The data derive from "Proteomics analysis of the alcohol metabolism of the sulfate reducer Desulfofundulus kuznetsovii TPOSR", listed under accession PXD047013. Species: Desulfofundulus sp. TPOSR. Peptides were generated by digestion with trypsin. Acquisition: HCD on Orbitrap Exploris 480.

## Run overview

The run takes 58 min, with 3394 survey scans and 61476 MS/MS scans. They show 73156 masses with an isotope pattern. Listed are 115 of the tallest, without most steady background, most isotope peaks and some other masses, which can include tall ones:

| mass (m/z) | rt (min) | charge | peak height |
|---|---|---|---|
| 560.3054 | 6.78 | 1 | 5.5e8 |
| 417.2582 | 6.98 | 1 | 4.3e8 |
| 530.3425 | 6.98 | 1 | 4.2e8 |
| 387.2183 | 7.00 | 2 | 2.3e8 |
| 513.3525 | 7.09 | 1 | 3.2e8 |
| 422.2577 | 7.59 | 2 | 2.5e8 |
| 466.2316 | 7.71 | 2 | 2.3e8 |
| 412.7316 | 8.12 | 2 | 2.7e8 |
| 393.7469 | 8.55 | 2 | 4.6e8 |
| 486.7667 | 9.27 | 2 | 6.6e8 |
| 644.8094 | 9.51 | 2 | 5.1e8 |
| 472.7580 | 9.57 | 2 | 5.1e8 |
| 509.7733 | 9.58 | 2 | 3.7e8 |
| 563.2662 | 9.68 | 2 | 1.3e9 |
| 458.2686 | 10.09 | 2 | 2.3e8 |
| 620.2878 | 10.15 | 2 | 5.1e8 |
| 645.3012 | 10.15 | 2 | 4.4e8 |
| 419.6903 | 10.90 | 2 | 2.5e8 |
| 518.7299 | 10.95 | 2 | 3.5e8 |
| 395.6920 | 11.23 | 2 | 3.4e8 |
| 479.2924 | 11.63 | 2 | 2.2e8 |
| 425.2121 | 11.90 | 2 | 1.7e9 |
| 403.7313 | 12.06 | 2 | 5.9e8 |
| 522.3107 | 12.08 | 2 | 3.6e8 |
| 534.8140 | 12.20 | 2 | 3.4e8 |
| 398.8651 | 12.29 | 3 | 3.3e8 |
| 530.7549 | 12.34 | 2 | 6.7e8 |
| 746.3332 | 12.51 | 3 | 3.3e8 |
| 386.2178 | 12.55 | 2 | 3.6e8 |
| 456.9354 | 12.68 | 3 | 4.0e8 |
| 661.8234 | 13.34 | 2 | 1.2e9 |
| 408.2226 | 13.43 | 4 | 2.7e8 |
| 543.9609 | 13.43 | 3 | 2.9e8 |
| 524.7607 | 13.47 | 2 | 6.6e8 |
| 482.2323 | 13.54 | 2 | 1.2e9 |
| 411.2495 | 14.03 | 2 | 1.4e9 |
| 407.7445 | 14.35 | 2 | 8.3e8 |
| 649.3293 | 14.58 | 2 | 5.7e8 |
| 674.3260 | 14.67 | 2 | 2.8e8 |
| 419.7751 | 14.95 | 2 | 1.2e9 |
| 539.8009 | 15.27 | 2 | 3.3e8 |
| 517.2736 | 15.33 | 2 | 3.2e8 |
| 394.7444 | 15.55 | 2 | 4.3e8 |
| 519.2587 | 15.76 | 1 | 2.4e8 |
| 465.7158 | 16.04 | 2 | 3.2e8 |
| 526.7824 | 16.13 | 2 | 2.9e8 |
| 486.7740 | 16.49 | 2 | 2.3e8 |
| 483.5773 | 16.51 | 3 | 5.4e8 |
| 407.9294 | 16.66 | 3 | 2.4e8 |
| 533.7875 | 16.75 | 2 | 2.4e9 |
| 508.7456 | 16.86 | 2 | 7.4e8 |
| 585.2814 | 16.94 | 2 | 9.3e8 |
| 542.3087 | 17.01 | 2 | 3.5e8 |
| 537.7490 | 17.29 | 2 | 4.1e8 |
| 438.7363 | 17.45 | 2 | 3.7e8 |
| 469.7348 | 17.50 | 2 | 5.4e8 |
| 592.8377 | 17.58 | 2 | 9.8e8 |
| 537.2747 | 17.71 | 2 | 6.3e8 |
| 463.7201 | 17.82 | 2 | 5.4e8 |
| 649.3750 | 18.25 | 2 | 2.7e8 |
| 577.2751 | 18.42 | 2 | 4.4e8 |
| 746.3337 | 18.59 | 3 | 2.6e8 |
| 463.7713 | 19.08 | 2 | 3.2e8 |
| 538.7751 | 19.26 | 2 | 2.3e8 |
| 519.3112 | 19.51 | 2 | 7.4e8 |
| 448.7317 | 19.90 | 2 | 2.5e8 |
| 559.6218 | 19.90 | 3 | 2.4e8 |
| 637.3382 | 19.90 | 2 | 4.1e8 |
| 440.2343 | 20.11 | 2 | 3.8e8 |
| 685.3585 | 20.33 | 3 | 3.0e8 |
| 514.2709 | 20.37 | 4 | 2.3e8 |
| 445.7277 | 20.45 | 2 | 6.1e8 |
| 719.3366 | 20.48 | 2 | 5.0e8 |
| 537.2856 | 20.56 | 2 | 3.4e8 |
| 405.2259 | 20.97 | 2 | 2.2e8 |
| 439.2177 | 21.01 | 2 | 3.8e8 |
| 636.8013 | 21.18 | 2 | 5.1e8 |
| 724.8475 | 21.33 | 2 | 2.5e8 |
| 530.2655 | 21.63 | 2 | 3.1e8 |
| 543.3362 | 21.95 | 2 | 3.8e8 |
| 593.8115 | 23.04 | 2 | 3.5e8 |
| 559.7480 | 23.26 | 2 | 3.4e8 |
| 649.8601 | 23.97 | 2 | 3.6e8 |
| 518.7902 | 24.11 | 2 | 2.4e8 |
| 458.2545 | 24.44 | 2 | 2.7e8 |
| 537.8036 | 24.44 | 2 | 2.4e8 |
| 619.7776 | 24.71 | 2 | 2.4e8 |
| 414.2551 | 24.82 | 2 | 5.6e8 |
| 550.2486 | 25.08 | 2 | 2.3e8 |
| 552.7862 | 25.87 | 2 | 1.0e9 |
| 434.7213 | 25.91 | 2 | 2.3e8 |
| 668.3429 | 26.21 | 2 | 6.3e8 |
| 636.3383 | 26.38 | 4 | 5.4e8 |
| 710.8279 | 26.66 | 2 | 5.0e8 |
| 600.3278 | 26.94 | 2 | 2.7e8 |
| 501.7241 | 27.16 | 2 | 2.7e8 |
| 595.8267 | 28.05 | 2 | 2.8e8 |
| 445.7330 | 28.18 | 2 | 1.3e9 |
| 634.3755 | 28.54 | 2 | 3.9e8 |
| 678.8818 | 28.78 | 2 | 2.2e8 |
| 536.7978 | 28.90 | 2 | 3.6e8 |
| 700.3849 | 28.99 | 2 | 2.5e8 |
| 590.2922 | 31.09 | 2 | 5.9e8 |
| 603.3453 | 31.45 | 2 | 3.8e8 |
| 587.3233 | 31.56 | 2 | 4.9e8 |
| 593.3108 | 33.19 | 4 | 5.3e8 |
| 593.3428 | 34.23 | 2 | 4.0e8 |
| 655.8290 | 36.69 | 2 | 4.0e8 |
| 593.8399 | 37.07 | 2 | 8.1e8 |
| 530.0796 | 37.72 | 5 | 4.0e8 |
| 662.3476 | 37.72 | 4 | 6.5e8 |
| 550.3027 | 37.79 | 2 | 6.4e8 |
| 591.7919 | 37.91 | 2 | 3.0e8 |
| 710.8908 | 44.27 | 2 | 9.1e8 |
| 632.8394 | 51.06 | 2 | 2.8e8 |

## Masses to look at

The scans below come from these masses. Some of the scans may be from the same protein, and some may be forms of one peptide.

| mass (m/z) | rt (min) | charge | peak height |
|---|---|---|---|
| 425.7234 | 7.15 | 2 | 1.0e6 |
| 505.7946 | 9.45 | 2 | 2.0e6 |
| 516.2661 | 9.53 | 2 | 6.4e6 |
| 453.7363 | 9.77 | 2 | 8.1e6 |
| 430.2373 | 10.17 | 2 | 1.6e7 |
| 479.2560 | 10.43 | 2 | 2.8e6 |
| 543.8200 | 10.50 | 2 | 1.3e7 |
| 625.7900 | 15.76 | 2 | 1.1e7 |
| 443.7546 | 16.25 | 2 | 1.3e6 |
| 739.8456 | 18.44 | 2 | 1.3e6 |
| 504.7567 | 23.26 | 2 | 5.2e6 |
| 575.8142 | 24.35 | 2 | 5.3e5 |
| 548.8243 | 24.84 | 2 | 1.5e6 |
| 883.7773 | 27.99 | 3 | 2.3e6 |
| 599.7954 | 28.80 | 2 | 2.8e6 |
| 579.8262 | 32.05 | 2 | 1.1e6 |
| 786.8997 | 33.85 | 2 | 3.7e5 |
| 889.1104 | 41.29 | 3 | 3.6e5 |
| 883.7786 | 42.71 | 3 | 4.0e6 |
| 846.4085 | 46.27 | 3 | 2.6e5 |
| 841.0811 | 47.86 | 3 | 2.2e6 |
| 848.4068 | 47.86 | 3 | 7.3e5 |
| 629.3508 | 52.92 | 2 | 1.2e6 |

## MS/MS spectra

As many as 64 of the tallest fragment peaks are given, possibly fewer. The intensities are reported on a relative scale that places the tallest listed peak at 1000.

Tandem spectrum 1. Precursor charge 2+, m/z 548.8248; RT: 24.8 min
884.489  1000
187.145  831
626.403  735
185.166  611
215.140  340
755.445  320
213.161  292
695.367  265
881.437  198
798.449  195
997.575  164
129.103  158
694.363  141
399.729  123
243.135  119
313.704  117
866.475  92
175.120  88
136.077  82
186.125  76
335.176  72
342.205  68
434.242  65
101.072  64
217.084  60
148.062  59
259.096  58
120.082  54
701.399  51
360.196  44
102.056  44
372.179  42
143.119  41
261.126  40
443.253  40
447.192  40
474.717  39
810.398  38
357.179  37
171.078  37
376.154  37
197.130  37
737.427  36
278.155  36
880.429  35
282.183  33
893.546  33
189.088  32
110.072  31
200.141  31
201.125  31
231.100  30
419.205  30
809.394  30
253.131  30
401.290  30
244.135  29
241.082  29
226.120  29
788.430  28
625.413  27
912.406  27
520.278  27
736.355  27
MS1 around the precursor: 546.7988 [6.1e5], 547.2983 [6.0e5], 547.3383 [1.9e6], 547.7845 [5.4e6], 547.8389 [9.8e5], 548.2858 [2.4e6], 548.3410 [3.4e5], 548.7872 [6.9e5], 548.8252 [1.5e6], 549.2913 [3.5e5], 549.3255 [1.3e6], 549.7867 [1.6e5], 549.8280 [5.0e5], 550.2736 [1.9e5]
Putative peptide: VLEEPQLIR
Assignment confidence: 0.99
Runners-up: none in contention
Peak labels: 175.120 = y1, 401.290 = y3, 626.403 = y5, 313.704 = y5^2, 755.445 = y6, 884.489 = y7, 997.575 = y8, 213.161 = b2, 342.205 = b3, 866.475 = y7-H2O, 185.166 = a2, 215.140 = int. LE-CO, 226.120 = int. PQ, 231.100 = int. EE-CO, 241.082 = int. EE-H2O, 243.135 = int. LE, 259.096 = int. EE, 372.179 = int. LEE, 101.072 = Q immonium, 102.056 = E immonium

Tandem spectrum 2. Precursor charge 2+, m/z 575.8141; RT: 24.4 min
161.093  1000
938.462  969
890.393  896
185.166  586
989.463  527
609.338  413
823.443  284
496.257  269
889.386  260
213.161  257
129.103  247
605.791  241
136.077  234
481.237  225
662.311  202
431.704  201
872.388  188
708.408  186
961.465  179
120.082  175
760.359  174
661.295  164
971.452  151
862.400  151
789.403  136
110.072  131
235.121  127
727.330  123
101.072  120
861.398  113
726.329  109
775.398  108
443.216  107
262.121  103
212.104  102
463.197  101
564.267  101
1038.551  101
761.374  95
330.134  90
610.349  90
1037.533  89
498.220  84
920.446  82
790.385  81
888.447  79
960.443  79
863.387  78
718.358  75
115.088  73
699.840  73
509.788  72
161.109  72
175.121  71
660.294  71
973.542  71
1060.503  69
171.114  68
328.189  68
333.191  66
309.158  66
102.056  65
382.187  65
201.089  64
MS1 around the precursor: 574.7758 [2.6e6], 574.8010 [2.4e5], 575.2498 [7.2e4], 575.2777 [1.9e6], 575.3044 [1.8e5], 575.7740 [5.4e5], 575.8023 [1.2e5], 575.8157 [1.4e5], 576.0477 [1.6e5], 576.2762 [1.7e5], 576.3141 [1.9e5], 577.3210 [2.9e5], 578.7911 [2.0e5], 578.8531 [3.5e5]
Putative peptide: LVDDVIYTGR
Assignment confidence: 0.99
Runners-up: none in contention
Peak labels: 175.121 = y1, 333.191 = y3, 496.257 = y4, 609.338 = y5, 708.408 = y6, 823.443 = y7, 938.462 = y8, 1037.533 = y9, 213.161 = b2, 328.189 = b3, 443.216 = b4, 920.446 = y8-H2O, 185.166 = a2, 330.134 = int. VDD, 136.077 = Y immonium

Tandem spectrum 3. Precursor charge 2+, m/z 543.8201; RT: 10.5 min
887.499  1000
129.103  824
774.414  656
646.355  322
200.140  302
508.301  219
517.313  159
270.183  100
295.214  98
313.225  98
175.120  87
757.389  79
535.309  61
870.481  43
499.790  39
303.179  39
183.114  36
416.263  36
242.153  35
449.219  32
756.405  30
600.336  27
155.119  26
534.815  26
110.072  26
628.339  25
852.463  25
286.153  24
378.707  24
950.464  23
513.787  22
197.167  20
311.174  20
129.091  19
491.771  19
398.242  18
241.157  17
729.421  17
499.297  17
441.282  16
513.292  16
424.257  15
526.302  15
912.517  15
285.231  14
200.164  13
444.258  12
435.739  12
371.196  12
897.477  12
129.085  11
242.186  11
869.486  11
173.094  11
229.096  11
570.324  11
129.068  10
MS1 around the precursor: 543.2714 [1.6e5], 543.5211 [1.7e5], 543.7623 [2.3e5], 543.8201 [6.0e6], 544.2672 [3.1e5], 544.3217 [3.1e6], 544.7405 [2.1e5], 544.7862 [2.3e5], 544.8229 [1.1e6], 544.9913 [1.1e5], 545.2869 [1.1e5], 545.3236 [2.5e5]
Putative peptide: AKLQETIQR
Assignment confidence: 0.99
Runners-up: none in contention
Peak labels: 175.120 = y1, 303.179 = y2, 416.263 = y3, 517.313 = y4, 646.355 = y5, 774.414 = y6, 887.499 = y7, 444.258 = y7^2, 508.301 = y8^2, 200.140 = b2, 313.225 = b3, 441.282 = b4, 570.324 = b5, 912.517 = b8, 286.153 = y2-NH3, 499.297 = y4-H2O, 628.339 = y5-H2O, 756.405 = y6-H2O, 757.389 = y6-NH3, 378.707 = y6-H2O^2, 869.486 = y7-H2O, 435.739 = y7-NH3^2, 499.790 = y8-NH3^2, 183.114 = b2-NH3, 295.214 = b3-H2O, 424.257 = b4-NH3, 285.231 = a3, 534.815 = prec-H2O^2, 535.309 = prec-NH3^2, 242.153 = int. LQ, 242.186 = int. KL, 371.196 = int. LQE

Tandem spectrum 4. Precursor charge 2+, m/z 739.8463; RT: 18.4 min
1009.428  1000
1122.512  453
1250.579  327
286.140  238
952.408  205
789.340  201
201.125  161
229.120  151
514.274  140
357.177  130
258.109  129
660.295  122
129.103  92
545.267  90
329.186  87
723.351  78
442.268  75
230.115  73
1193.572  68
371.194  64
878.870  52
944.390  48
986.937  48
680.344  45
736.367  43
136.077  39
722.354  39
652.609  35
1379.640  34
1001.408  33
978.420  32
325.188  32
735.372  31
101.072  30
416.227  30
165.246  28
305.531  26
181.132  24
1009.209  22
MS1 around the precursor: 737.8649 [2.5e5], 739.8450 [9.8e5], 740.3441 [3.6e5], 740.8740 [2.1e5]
Putative peptide: VEGALGYEDESGPR
Assignment confidence: 0.99
Runners-up: none in contention
Peak labels: 416.227 = y4, 545.267 = y5, 660.295 = y6, 789.340 = y7, 952.408 = y8, 1009.428 = y9, 1122.512 = y10, 1250.579 = y12, 229.120 = b2, 286.140 = b3, 357.177 = b4, 201.125 = a2, 329.186 = a4, 258.109 = int. EGA, 371.194 = int. EGAL, 136.077 = Y immonium

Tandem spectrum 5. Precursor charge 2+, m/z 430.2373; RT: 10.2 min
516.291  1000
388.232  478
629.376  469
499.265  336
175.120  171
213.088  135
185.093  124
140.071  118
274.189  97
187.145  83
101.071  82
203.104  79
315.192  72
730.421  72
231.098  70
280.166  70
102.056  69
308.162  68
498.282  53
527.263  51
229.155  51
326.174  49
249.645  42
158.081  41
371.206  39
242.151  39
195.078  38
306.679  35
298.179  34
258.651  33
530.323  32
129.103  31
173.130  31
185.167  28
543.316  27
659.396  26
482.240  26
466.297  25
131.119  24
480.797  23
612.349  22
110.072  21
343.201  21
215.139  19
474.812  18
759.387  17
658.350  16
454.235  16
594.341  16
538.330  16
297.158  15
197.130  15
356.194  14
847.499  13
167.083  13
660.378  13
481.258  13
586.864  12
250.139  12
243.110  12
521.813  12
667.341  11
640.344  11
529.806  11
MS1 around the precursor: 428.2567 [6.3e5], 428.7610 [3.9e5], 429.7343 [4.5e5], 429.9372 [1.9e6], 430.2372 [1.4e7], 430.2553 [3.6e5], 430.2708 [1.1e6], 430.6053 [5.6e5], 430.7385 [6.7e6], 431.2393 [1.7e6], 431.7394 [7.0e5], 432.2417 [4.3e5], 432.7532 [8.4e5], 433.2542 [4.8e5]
Putative peptide: ETIQNVR
Assignment confidence: 0.99
Runners-up: none in contention
Peak labels: 175.120 = y1, 274.189 = y2, 388.232 = y3, 516.291 = y4, 258.651 = y4^2, 629.376 = y5, 315.192 = y5^2, 730.421 = y6, 231.098 = b2, 371.206 = y3-NH3, 498.282 = y4-H2O, 499.265 = y4-NH3, 250.139 = y4-NH3^2, 612.349 = y5-NH3, 306.679 = y5-NH3^2, 213.088 = b2-H2O, 326.174 = b3-H2O, 454.235 = b4-H2O, 667.341 = b6-H2O, 102.056 = a1, 203.104 = a2, 187.145 = int. TI-CO, 197.130 = int. TI-H2O, 215.139 = int. TI, 242.151 = int. IQ, 243.110 = int. QN, 343.201 = int. TIQ, 356.194 = int. IQN, 101.071 = Q immonium

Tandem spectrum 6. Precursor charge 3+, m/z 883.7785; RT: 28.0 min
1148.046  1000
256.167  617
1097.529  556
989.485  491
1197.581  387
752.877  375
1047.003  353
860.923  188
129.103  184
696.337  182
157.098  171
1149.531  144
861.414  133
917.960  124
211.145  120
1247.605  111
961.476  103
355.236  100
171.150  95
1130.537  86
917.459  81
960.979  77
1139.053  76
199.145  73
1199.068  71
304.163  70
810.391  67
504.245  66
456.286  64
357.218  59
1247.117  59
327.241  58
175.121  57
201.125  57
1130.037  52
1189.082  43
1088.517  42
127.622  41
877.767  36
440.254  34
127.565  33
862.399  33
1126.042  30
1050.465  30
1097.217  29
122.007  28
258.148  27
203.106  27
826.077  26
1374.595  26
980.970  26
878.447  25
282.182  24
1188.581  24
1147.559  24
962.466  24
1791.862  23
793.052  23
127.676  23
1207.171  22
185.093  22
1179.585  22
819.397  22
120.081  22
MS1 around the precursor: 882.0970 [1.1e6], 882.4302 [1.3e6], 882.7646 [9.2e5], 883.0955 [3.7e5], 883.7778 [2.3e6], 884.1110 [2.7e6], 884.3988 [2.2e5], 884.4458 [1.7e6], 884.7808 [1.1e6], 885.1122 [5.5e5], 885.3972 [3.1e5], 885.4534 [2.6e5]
Putative peptide: GVVVTTDGSITDIPRENYVEAEER
Assignment confidence: 0.99
Runners-up: none in contention
Peak labels: 175.121 = y1, 304.163 = y2, 504.245 = y4, 696.337 = y11^2, 752.877 = y12^2, 810.391 = y13^2, 860.923 = y14^2, 917.459 = y15^2, 960.979 = y16^2, 989.485 = y17^2, 1047.003 = y18^2, 1097.529 = y19^2, 1148.046 = y20^2, 1197.581 = y21^2, 1247.117 = y22^2, 157.098 = b2, 256.167 = b3, 355.236 = b4, 456.286 = b5, 980.970 = y17-NH3^2, 1088.517 = y19-H2O^2, 1139.053 = y20-H2O^2, 1188.581 = y21-H2O^2, 129.103 = a2, 327.241 = a4, 877.767 = prec-H2O^3, 171.150 = int. VV-CO, 185.093 = int. TT-H2O, 199.145 = int. VV, 201.125 = int. VT, 203.106 = int. TT, 211.145 = int. IP, 258.148 = int. GSI, 917.960 = y15^2 M+1, 961.476 = y16^2 M+1, 1189.082 = y21-H2O^2 M+1

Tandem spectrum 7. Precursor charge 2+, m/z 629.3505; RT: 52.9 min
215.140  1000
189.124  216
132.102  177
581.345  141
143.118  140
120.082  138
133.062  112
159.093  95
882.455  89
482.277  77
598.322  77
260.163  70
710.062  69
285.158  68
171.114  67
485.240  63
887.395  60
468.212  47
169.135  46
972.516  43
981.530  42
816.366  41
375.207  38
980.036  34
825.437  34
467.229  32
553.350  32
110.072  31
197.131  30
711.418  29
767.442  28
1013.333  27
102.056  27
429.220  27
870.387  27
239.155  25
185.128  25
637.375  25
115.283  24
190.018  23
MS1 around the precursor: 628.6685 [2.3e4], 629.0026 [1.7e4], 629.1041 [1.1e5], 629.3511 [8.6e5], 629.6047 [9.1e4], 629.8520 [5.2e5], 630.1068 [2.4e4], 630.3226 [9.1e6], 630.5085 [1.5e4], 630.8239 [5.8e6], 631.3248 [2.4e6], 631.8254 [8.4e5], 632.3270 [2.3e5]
Putative peptide: NGLEAILNFAPV
Assignment confidence: 0.99
Runners-up: none in contention
Peak labels: 215.140 = y2, 285.158 = b3, 485.240 = b5, 598.322 = b6, 711.418 = b7, 825.437 = b8, 972.516 = b9, 197.131 = y2-H2O, 467.229 = b5-H2O, 468.212 = b5-NH3, 143.118 = int. GL-CO, 171.114 = int. GL, 185.128 = int. AI, 375.207 = int. LNF, 102.056 = E immonium, 120.082 = F immonium

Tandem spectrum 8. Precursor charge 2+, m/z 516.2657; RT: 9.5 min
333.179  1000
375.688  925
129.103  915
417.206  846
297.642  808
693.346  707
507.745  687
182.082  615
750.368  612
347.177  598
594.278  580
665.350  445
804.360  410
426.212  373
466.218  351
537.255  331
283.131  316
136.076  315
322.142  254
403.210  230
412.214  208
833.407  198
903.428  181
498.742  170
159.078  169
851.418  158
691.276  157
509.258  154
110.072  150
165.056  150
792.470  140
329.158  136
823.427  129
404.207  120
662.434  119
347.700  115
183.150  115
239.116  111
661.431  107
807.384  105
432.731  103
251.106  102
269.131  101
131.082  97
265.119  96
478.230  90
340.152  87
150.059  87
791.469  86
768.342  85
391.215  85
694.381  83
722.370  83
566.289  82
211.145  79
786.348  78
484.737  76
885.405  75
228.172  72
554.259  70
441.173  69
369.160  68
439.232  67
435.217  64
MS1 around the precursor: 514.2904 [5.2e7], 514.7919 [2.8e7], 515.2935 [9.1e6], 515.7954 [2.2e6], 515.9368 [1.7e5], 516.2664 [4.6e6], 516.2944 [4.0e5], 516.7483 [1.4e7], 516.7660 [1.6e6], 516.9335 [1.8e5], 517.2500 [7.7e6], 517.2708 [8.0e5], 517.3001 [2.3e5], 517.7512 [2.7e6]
Putative peptide: KVITDHSTM
Assignment confidence: 0.90
Runners-up: none in contention
Peak labels: 150.059 = y1, 251.106 = y2, 691.276 = y6, 804.360 = y7, 903.428 = y8, 228.172 = b2, 347.700 = b6^2, 391.215 = b7^2, 786.348 = y7-H2O, 211.145 = b2-NH3, 432.731 = b8-H2O^2, 110.072 = H immonium

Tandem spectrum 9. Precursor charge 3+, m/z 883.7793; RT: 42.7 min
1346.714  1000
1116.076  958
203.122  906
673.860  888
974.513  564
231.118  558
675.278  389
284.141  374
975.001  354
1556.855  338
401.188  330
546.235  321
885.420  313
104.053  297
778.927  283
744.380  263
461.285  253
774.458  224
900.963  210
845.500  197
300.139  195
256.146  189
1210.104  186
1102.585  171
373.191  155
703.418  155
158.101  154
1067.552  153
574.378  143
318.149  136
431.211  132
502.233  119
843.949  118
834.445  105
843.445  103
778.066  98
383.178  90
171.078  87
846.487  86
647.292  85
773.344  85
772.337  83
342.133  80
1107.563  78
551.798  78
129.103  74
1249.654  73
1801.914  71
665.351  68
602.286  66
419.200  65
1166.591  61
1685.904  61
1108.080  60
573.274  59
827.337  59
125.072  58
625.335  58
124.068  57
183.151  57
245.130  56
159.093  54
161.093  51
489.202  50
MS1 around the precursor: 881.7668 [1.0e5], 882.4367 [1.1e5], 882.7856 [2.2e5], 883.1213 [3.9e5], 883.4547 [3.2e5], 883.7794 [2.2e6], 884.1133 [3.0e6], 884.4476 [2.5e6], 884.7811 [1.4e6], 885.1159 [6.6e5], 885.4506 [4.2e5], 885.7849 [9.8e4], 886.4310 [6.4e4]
Putative peptide: MVSTPWFDEPIPFQEAAEIGTRK
Assignment confidence: 0.99
Runners-up: none in contention
Peak labels: 461.285 = y4, 574.378 = y5, 703.418 = y6, 774.458 = y7, 845.500 = y8, 974.513 = y9, 1102.585 = y10, 551.798 = y10^2, 1249.654 = y11, 625.335 = y11^2, 1346.714 = y12, 673.860 = y12^2, 1556.855 = y14, 778.927 = y14^2, 1685.904 = y15, 843.445 = y15^2, 900.963 = y16^2, 1067.552 = y18^2, 1116.076 = y19^2, 1166.591 = y20^2, 778.066 = y20^3, 1210.104 = y21^2, 231.118 = b2, 318.149 = b3, 419.200 = b4, 129.103 = y1-H2O, 665.351 = y12-NH3^2, 834.445 = y15-H2O^2, 1107.563 = y19-NH3^2, 300.139 = b3-H2O, 401.188 = b4-H2O, 203.122 = a2, 245.130 = int. PF, 256.146 = int. PW-CO, 284.141 = int. PW, 342.133 = int. DEP, 373.191 = int. PFQ, 431.211 = int. PWF, 489.202 = int. FDEP, 502.233 = int. PFQE, 546.235 = int. PWFD, 573.274 = int. PFQEA, 675.278 = int. PWFDE, 772.337 = int. PWFDEP, 104.053 = M immonium, 159.093 = W immonium, 843.949 = y15^2 M+1

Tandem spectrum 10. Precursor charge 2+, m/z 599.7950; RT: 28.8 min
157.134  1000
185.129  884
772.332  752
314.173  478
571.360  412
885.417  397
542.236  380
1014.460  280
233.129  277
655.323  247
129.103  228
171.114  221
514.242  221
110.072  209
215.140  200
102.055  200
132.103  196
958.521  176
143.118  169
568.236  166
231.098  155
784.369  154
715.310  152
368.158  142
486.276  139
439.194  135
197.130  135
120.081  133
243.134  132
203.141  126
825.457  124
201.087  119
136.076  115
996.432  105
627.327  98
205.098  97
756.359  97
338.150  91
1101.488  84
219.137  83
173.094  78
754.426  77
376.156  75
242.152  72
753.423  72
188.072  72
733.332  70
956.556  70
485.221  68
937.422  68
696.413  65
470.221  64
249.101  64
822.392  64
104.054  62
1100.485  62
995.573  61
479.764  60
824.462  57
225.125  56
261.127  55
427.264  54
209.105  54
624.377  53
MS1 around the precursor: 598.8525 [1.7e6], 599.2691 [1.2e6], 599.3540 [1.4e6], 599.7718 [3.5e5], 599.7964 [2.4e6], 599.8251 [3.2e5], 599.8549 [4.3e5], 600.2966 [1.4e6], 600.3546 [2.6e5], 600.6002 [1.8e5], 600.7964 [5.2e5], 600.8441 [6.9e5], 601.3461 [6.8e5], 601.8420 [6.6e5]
Putative peptide: ALELGFEAHPD
Assignment confidence: 0.99
Runners-up: none in contention
Peak labels: 231.098 = y2, 368.158 = y3, 439.194 = y4, 568.236 = y5, 715.310 = y6, 772.332 = y7, 885.417 = y8, 1014.460 = y9, 185.129 = b2, 314.173 = b3, 157.134 = a2, 143.118 = int. LG-CO, 171.114 = int. LG, 173.094 = int. EA-CO, 201.087 = int. EA, 205.098 = int. GF, 209.105 = int. AH, 215.140 = int. LE-CO, 225.125 = int. LE-H2O, 243.134 = int. LE, 338.150 = int. EAH, 102.055 = E immonium, 110.072 = H immonium, 120.081 = F immonium

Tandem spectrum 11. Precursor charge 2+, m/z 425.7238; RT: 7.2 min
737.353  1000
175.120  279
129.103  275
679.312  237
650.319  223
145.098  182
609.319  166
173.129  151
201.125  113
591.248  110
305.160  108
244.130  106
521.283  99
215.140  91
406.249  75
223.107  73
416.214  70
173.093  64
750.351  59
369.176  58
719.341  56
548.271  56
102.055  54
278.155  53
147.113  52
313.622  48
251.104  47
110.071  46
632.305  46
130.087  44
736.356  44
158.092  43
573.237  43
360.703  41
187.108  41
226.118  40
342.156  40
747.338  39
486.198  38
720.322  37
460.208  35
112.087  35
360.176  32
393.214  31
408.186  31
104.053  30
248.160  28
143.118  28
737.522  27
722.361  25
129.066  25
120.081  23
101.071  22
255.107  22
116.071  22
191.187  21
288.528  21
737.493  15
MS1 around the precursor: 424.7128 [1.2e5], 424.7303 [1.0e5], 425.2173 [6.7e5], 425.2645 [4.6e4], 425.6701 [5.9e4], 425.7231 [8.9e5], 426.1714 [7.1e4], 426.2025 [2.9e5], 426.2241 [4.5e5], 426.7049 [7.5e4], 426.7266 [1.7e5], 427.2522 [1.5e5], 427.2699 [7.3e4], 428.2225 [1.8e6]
Putative peptide: ISEDKMK
Assignment confidence: 0.99
Runners-up: none in contention
Peak labels: 147.113 = y1, 278.155 = y2, 406.249 = y3, 521.283 = y4, 650.319 = y5, 737.353 = y6, 369.176 = y6^2, 201.125 = b2, 129.103 = y1-H2O, 130.087 = y1-NH3, 632.305 = y5-H2O, 719.341 = y6-H2O, 720.322 = y6-NH3, 360.176 = y6-H2O^2, 173.129 = a2, 244.130 = int. DK, 460.208 = int. SEDK, 102.055 = E immonium, 104.053 = M immonium

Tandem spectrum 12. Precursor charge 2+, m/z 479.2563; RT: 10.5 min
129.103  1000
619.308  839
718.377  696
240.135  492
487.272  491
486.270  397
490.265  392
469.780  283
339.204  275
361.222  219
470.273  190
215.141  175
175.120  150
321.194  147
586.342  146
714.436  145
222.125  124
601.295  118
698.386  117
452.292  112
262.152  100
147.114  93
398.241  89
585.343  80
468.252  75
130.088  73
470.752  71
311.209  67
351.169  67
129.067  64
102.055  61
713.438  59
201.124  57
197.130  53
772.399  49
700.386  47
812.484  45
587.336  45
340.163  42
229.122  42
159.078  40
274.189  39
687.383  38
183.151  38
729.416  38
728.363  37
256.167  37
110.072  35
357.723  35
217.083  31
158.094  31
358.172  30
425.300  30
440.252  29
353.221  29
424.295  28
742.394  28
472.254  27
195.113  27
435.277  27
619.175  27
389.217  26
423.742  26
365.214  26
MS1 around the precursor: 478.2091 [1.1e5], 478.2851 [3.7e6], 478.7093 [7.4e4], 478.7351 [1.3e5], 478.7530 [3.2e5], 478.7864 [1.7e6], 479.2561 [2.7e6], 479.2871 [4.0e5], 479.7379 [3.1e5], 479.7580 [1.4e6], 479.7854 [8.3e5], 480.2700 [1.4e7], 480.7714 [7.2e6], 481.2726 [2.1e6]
Putative peptide: (pyro)-QKVEESVR
Assignment confidence: 0.99
Runners-up: none in contention
Peak labels: 175.120 = y1, 274.189 = y2, 361.222 = y3, 490.265 = y4, 619.308 = y5, 718.377 = y6, 423.742 = y7^2, 240.135 = b2, 339.204 = b3, 468.252 = b4, 158.094 = y1-NH3, 472.254 = y4-H2O, 601.295 = y5-H2O, 222.125 = b2-H2O, 321.194 = b3-H2O, 311.209 = a3, 440.252 = a4, 201.124 = int. VE-CO, 217.083 = int. ES, 229.122 = int. VE, 102.055 = E immonium

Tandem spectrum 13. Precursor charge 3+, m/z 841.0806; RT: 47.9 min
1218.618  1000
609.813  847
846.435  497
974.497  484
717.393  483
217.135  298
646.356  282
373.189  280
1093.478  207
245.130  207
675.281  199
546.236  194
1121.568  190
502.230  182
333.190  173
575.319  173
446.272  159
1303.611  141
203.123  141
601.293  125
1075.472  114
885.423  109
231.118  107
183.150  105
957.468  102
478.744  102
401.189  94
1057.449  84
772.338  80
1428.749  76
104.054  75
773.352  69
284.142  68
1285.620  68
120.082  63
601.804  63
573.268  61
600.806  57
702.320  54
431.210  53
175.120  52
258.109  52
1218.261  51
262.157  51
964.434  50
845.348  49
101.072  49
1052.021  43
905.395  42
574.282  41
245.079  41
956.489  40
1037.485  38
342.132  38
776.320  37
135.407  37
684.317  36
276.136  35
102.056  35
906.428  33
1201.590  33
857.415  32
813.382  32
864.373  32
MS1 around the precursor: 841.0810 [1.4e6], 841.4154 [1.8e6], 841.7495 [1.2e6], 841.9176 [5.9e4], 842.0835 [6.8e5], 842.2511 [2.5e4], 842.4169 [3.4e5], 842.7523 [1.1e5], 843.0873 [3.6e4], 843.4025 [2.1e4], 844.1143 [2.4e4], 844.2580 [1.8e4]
Compared with scan 9, the neutral mass is about 128.10 Da lighter. Recurring here: scan 9's b2. Moved by the same mass: that scan's y4 to 333.190 (y3 here), y5 to 446.272 (y4 here), y6 to 575.319 (y5 here), y7 to 646.356 (y6 here), y8 to 717.393 (y7 here).
Putative peptide: MVSTPWFDEPIPFQEAAEIGTR
Assignment confidence: 0.99
Runners-up: none in contention
Peak labels: 175.120 = y1, 333.190 = y3, 446.272 = y4, 575.319 = y5, 646.356 = y6, 717.393 = y7, 846.435 = y8, 974.497 = y9, 1121.568 = y10, 1218.618 = y11, 609.813 = y11^2, 1428.749 = y13, 1052.021 = y18^2, 231.118 = b2, 964.434 = b8, 1093.478 = b9, 1303.611 = b11, 956.489 = y9-H2O, 957.468 = y9-NH3, 478.744 = y9-H2O^2, 1201.590 = y11-NH3, 600.806 = y11-H2O^2, 601.293 = y11-NH3^2, 401.189 = b4-H2O, 684.317 = b6-H2O, 1075.472 = b9-H2O, 203.123 = a2, 217.135 = int. PF-CO, 245.079 = int. DE, 245.130 = int. PF, 258.109 = int. QE, 276.136 = int. FQ, 284.142 = int. PW, 342.132 = int. DEP, 373.189 = int. PFQ, 431.210 = int. PWF, 502.230 = int. PFQE, 546.236 = int. PWFD, 573.268 = int. PFQEA, 675.281 = int. PWFDE, 772.338 = int. PWFDEP, 101.072 = Q immonium, 102.056 = E immonium, 104.054 = M immonium, 120.082 = F immonium

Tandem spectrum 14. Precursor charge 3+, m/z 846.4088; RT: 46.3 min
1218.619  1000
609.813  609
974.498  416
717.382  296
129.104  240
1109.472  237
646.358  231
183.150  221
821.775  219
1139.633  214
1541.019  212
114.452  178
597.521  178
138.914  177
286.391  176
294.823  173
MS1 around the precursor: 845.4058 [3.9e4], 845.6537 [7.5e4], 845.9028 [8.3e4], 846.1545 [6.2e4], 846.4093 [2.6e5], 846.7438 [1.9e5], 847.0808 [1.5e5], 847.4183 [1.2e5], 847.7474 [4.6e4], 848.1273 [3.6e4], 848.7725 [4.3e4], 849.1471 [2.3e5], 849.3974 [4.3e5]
Relative to scan 13, the neutral mass is about 15.98 Da heavier. The peaks in common include scan 13's y6, y9, y11 and y11^2. Shifted by that mass: that scan's b9 to 1109.472.
Putative peptide: M(ox)VSTPWFDEPIPFQEAAEIGTR
Assignment confidence: 0.60
Runners-up: other [0.40]
Peak labels: 646.358 = y6, 974.498 = y9, 1218.619 = y11, 609.813 = y11^2, 1109.472 = b9

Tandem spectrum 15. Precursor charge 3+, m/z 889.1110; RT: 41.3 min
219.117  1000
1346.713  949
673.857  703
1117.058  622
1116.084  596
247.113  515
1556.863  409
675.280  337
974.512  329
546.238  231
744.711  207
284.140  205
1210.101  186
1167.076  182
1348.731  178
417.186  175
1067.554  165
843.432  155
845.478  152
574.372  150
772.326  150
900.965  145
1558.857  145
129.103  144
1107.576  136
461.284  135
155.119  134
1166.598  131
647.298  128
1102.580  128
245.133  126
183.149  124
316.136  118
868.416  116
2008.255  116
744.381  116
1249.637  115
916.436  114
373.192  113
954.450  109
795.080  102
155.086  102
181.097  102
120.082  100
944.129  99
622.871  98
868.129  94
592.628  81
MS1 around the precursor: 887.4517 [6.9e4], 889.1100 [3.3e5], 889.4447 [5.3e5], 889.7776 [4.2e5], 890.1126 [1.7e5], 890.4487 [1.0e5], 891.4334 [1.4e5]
Relative to scan 9, the neutral mass is about 16.00 Da heavier. Shared peaks include scan 9's y12, y12^2, y14, y15^2, y16^2, y18^2, y20^2 and y21^2. Shifted by that mass: scan 9's b2 to 247.113.
Putative peptide: M(ox)VSTPWFDEPIPFQEAAEIGTRK
Assignment confidence: 0.99
Runners-up: none in contention
Peak labels: 461.284 = y4, 574.372 = y5, 845.478 = y8, 974.512 = y9, 1102.580 = y10, 1249.637 = y11, 1346.713 = y12, 673.857 = y12^2, 1556.863 = y14, 843.432 = y15^2, 900.965 = y16^2, 1067.554 = y18^2, 1166.598 = y20^2, 1210.101 = y21^2, 247.113 = b2, 129.103 = y1-H2O, 316.136 = b3-H2O, 417.186 = b4-H2O, 219.117 = a2, 284.140 = int. PW, 546.238 = int. PWFD, 675.280 = int. PWFDE, 120.082 = F immonium

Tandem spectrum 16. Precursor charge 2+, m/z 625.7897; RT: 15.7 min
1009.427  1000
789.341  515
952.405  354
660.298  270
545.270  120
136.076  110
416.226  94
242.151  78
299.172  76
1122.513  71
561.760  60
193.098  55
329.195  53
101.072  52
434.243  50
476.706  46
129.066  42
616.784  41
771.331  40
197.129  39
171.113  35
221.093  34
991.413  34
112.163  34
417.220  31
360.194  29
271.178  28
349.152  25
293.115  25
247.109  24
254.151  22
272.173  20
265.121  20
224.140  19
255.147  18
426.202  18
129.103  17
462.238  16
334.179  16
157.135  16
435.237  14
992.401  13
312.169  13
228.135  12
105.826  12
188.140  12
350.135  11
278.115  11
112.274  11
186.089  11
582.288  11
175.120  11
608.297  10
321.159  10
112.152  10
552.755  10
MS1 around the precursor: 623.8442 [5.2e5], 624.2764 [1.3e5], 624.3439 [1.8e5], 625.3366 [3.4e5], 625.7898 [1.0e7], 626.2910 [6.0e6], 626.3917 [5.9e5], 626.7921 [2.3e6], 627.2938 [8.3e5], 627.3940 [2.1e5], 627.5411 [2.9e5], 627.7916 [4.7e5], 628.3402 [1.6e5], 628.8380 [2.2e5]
Against scan 4, the neutral mass is about 228.11 Da lighter. Shared peaks include scan 4's y4, y5, y6, y7, y8, y9 and y10. Moved by the same mass: scan 4's b4 to 129.066 (b2 here).
Putative peptide: GALGYEDESGPR
Assignment confidence: 0.99
Runners-up: none in contention
Peak labels: 175.120 = y1, 272.173 = y2, 329.195 = y3, 416.226 = y4, 545.270 = y5, 660.298 = y6, 789.341 = y7, 952.405 = y8, 476.706 = y8^2, 1009.427 = y9, 1122.513 = y10, 561.760 = y10^2, 129.066 = b2, 242.151 = b3, 299.172 = b4, 462.238 = b5, 255.147 = y2-NH3, 312.169 = y3-NH3, 771.331 = y7-H2O, 991.413 = y9-H2O, 992.401 = y9-NH3, 552.755 = y10-H2O^2, 224.140 = b3-H2O, 101.072 = a2, 271.178 = a4, 434.243 = a5, 616.784 = prec-H2O^2, 171.113 = int. LG, 193.098 = int. GY-CO, 221.093 = int. GY, 265.121 = int. YE-CO, 293.115 = int. YE, 334.179 = int. LGY, 350.135 = int. GYE, 136.076 = Y immonium

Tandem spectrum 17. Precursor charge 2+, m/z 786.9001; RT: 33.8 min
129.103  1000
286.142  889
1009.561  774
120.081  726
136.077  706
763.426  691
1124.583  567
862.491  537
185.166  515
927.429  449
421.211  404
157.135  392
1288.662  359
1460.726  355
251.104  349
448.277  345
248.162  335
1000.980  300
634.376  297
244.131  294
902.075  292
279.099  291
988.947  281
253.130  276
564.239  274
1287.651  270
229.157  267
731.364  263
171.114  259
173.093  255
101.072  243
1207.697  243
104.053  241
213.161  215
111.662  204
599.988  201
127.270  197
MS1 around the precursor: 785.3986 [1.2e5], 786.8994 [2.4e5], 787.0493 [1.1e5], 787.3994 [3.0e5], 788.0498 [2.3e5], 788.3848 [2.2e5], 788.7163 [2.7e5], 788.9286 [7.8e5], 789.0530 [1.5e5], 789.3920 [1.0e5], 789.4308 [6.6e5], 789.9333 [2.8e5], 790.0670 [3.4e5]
Putative peptide: LGDYDFVESVSITK
Assignment confidence: 0.99
Runners-up: none in contention
Peak labels: 248.162 = y2, 448.277 = y4, 634.376 = y6, 763.426 = y7, 862.491 = y8, 1009.561 = y9, 1124.583 = y10, 1287.651 = y11, 171.114 = b2, 286.142 = b3, 564.239 = b5, 129.103 = y1-H2O, 251.104 = int. DY-CO, 279.099 = int. DY, 120.081 = F immonium, 136.077 = Y immonium, 1288.662 = y11 M+1

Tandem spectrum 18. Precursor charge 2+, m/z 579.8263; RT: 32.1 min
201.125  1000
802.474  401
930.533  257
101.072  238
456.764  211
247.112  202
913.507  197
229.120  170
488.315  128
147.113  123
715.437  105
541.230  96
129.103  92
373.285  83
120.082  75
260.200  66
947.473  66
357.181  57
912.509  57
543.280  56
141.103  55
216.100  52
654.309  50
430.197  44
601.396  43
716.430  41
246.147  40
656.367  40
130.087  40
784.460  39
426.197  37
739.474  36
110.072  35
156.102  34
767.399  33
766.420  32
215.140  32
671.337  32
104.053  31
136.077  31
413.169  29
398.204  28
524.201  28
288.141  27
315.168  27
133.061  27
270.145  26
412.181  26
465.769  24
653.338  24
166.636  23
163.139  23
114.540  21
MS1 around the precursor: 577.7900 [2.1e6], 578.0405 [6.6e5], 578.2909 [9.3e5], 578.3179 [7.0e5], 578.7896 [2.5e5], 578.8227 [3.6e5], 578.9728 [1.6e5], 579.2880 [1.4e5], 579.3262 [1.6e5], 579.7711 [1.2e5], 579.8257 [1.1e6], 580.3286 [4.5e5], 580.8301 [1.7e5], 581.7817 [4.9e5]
Putative peptide: DIQSNLDLLK
Assignment confidence: 0.99
Runners-up: none in contention
Peak labels: 147.113 = y1, 260.200 = y2, 373.285 = y3, 488.315 = y4, 601.396 = y5, 715.437 = y6, 802.474 = y7, 930.533 = y8, 465.769 = y8^2, 229.120 = b2, 357.181 = b3, 671.337 = b6, 129.103 = y1-H2O, 130.087 = y1-NH3, 784.460 = y7-H2O, 912.509 = y8-H2O, 913.507 = y8-NH3, 456.764 = y8-H2O^2, 426.197 = b4-H2O, 541.230 = b5-NH3, 653.338 = b6-H2O, 654.309 = b6-NH3, 201.125 = a2, 216.100 = int. QS, 315.168 = int. SNL, 430.197 = int. SNLD, 101.072 = Q immonium

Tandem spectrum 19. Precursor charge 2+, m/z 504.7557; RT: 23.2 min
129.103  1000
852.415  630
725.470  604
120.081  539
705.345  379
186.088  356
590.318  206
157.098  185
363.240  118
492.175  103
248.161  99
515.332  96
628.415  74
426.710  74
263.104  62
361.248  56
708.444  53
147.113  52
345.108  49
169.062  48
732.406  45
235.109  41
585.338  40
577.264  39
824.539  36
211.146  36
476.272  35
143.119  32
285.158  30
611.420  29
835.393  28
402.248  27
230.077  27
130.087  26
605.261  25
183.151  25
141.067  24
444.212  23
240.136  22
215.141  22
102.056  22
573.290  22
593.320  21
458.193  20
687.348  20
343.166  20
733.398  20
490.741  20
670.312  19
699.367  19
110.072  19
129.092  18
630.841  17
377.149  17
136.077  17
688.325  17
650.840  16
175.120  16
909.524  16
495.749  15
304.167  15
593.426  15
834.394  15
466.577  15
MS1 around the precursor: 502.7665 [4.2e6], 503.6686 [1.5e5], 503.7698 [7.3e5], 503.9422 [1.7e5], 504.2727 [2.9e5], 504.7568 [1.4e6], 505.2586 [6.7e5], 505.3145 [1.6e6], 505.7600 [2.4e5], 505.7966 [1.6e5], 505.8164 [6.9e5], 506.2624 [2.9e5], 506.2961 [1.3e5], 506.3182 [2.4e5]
Putative peptide: GVFDNDLTK
Assignment confidence: 0.99
Runners-up: none in contention
Peak labels: 147.113 = y1, 248.161 = y2, 361.248 = y3, 476.272 = y4, 590.318 = y5, 705.345 = y6, 852.415 = y7, 426.710 = y7^2, 157.098 = b2, 304.167 = b3, 130.087 = y1-NH3, 573.290 = y5-NH3, 835.393 = y7-NH3, 129.103 = a2, 495.749 = prec-H2O^2, 215.141 = int. LT, 230.077 = int. DN, 235.109 = int. FD-CO, 263.104 = int. FD, 343.166 = int. NDL, 345.108 = int. DND, 377.149 = int. FDN, 444.212 = int. NDLT, 458.193 = int. DNDL, 492.175 = int. FDND, 120.081 = F immonium

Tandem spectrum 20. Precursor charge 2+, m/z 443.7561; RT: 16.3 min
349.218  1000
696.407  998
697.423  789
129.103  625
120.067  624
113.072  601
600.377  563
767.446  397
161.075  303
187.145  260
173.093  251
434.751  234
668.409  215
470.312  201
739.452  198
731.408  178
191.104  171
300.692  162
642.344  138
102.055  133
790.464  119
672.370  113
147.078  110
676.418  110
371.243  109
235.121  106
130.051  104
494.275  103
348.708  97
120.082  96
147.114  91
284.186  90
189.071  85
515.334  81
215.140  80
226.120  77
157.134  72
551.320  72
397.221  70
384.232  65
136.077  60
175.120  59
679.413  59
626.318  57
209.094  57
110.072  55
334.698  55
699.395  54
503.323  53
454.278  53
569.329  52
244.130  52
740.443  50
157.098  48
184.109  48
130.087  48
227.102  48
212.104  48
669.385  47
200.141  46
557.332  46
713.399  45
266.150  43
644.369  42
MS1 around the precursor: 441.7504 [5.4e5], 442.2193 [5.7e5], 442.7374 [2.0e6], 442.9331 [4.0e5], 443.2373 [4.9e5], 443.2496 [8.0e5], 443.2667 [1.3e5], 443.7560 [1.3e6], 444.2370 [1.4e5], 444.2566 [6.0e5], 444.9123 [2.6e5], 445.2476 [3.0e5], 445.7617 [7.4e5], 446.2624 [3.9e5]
Putative peptide: TLRVPEAT
Assignment confidence: 0.98
Runners-up: none in contention
Peak labels: 120.067 = y1, 191.104 = y2, 672.370 = y6, 215.140 = b2, 371.243 = b3, 470.312 = b4, 284.186 = b5^2, 696.407 = b6, 348.708 = b6^2, 767.446 = b7, 102.055 = y1-H2O, 173.093 = y2-H2O, 187.145 = a2, 668.409 = a6, 739.452 = a7, 434.751 = prec-H2O^2

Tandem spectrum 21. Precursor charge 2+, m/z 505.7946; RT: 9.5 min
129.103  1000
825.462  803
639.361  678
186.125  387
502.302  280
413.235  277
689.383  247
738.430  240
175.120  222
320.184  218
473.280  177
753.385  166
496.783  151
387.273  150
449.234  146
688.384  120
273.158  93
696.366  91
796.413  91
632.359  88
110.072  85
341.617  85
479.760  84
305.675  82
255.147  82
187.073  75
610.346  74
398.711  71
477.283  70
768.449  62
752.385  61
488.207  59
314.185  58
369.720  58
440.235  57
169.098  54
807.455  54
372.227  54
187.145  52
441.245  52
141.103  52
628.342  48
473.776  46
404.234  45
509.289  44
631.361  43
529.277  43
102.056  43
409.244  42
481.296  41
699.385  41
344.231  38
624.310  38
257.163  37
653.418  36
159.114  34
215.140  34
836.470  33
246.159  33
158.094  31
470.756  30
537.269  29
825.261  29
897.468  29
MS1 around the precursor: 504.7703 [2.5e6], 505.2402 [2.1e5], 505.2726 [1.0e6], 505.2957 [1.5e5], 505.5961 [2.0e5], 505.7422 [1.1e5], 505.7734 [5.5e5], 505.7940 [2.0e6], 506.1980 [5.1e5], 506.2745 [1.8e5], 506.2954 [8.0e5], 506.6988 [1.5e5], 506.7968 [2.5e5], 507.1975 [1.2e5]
Putative peptide: GKSVHDLVR
Assignment confidence: 0.99
Runners-up: none in contention
Peak labels: 175.120 = y1, 387.273 = y3, 502.302 = y4, 639.361 = y5, 320.184 = y5^2, 738.430 = y6, 369.720 = y6^2, 825.462 = y7, 413.235 = y7^2, 477.283 = y8^2, 186.125 = b2, 273.158 = b3, 372.227 = b4, 509.289 = b5, 255.147 = b5^2, 624.310 = b6, 836.470 = b8, 158.094 = y1-NH3, 257.163 = y2-NH3, 807.455 = y7-H2O, 404.234 = y7-H2O^2, 169.098 = b2-NH3, 344.231 = a4, 496.783 = prec-H2O^2, 110.072 = H immonium

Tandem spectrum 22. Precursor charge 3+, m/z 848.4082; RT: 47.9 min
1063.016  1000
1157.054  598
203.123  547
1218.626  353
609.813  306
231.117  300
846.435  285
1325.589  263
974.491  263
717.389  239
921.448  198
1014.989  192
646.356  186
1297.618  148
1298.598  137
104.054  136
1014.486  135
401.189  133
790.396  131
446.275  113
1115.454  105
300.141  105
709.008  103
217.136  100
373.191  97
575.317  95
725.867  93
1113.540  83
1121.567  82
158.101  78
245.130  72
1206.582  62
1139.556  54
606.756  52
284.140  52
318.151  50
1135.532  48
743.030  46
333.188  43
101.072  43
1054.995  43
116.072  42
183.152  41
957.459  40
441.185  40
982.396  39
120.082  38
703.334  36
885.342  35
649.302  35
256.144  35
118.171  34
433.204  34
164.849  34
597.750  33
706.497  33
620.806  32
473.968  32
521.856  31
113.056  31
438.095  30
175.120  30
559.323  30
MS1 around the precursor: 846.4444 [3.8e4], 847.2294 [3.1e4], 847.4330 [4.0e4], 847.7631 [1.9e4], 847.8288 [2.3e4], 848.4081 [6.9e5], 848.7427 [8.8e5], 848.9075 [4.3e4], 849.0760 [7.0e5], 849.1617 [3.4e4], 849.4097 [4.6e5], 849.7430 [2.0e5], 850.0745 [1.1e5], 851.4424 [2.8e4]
Against scan 13, the neutral mass is about 21.98 Da heavier. The peaks in common include scan 13's y5, y6, y7, y8, y9, y10, y11 and y11^2. Shifted by that mass, divided by the ion's charge: that scan's b9 to 1115.454, b11 to 1325.589, y18^2 to 1063.016.
Putative peptide: MVSTPWFDEPIPFQEAAEIGTR with a sodium ion in place of a proton (+21.982 Da); the site is not settled
Assignment confidence: 0.90
Runners-up: none in contention
Peak labels: 175.120 = y1, 333.188 = y3, 446.275 = y4, 575.317 = y5, 646.356 = y6, 717.389 = y7, 846.435 = y8, 974.491 = y9, 1121.567 = y10, 1218.626 = y11, 609.813 = y11^2, 790.396 = y14^2, 921.448 = y16^2, 1014.486 = y17^2, 1063.016 = y18^2, 1113.540 = y19^2, 1157.054 = y20^2, 1206.582 = y21^2, 231.117 = b2, 318.151 = b3, 1115.454 = b9, 1325.589 = b11, 957.459 = y9-NH3, 300.141 = b3-H2O, 401.189 = b4-H2O, 203.123 = a2, 217.136 = int. PF-CO, 245.130 = int. PF, 256.144 = int. PW-CO, 284.140 = int. PW, 373.191 = int. PFQ, 101.072 = Q immonium, 104.054 = M immonium, 120.082 = F immonium, 1014.989 = y17^2 M+1

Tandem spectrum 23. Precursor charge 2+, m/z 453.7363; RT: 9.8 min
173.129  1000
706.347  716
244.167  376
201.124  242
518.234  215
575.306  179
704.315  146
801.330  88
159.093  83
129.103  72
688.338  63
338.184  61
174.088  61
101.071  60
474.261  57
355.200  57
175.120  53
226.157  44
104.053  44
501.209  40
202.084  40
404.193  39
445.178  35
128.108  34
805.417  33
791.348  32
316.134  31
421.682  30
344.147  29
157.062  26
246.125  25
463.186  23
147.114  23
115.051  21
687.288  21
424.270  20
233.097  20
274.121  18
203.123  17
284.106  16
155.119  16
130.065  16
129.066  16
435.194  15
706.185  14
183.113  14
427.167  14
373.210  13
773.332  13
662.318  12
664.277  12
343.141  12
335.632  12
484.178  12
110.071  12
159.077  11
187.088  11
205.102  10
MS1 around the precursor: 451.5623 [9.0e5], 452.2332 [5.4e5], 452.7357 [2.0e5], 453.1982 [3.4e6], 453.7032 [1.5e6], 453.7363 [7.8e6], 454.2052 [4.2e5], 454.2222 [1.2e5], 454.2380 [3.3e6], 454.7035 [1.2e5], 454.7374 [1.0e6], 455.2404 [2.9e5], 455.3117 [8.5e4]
Putative peptide: TVMTTEPK
Assignment confidence: 0.99
Runners-up: none in contention
Peak labels: 147.114 = y1, 244.167 = y2, 373.210 = y3, 474.261 = y4, 575.306 = y5, 706.347 = y6, 805.417 = y7, 201.124 = b2, 129.103 = y1-H2O, 226.157 = y2-H2O, 355.200 = y3-H2O, 688.338 = y6-H2O, 183.113 = b2-H2O, 173.129 = a2, 205.102 = int. MT-CO, 233.097 = int. MT, 463.186 = int. MTTE, 104.053 = M immonium

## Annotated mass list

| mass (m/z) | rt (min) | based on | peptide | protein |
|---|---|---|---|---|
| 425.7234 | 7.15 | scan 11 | ISEDKMK | Flagellar Assembly Protein A N-terminal region domain-containing protein (A0A1M6EZ79) |
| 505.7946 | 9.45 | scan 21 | GKSVHDLVR | Stage IV sporulation protein A (A0A1M6HIP2) |
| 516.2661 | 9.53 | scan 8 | KVITDHSTM | Stage IV sporulation protein A (A0A1M6HIP2) |
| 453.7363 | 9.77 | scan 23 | TVMTTEPK | Stage IV sporulation protein A (A0A1M6HIP2) |
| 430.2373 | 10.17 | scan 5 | ETIQNVR | Stage IV sporulation protein A (A0A1M6HIP2) |
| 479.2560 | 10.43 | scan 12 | (pyro)-QKVEESVR | Stage IV sporulation protein A (A0A1M6HIP2) |
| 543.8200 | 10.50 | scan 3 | AKLQETIQR | Stage IV sporulation protein A (A0A1M6HIP2) |
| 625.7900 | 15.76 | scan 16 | GALGYEDESGPR | Stage IV sporulation protein A (A0A1M6HIP2) |
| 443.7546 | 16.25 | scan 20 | TLRVPEAT | rex |
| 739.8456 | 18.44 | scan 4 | VEGALGYEDESGPR | Stage IV sporulation protein A (A0A1M6HIP2) |
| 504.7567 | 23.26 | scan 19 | GVFDNDLTK | rex |
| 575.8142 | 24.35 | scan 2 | LVDDVIYTGR | pyrR |
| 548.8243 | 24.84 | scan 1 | VLEEPQLIR | Stage IV sporulation protein A (A0A1M6HIP2) |
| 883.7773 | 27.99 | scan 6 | GVVVTTDGSITDIPRENYVEAEER | Stage IV sporulation protein A (A0A1M6HIP2) |
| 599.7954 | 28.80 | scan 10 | ALELGFEAHPD | Tetratricopeptide repeat-containing protein (A0A1M6DA09) |
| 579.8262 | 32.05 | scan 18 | DIQSNLDLLK | Flagellar Assembly Protein A N-terminal region domain-containing protein (A0A1M6EZ79) |
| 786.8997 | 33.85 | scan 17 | LGDYDFVESVSITK | Stage IV sporulation protein A (A0A1M6HIP2) |
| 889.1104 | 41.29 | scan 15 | M(ox)VSTPWFDEPIPFQEAAEIGTRK | Stage IV sporulation protein A (A0A1M6HIP2) |
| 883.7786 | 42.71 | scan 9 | MVSTPWFDEPIPFQEAAEIGTRK | Stage IV sporulation protein A (A0A1M6HIP2) |
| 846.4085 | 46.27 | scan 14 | M(ox)VSTPWFDEPIPFQEAAEIGTR (uncertain) | Stage IV sporulation protein A (A0A1M6HIP2), if the peptide is right |
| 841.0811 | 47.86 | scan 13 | MVSTPWFDEPIPFQEAAEIGTR | Stage IV sporulation protein A (A0A1M6HIP2) |
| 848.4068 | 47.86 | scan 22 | MVSTPWFDEPIPFQEAAEIGTR plus a sodium ion in place of a proton (+21.982 Da), site not determined | Stage IV sporulation protein A (A0A1M6HIP2) |
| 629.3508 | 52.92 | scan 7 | NGLEAILNFAPV | rex |

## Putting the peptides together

- Scans 1, 3, 4, 5, 6, 8, 9, 12, 13, 15, 16, 17, 21, 22 and 23: 13 peptides of Stage IV sporulation protein A (SAMN02745219_02031, A0A1M6HIP2, Desulfofundulus thermosubterraneus). These scans cover residues 67-74, 103-171, 260-274, 286-299, 376-384, 446-454 and 470-478 of its 492 residues. Scan 14 may belong here too.
- Scans 7, 19 and 20: 3 peptides of Redox-sensing transcriptional repressor Rex (rex, A0A1M6L7M0, Desulfofundulus thermosubterraneus). These scans cover residues 3-10, 113-121 and 168-179 of its 213 residues.
- Scans 11 and 18: 2 peptides of Flagellar Assembly Protein A N-terminal region domain-containing protein (SAMN02745219_01335, A0A1M6EZ79, Desulfofundulus thermosubterraneus). These scans cover residues 10-16 and 269-278 of its 496 residues.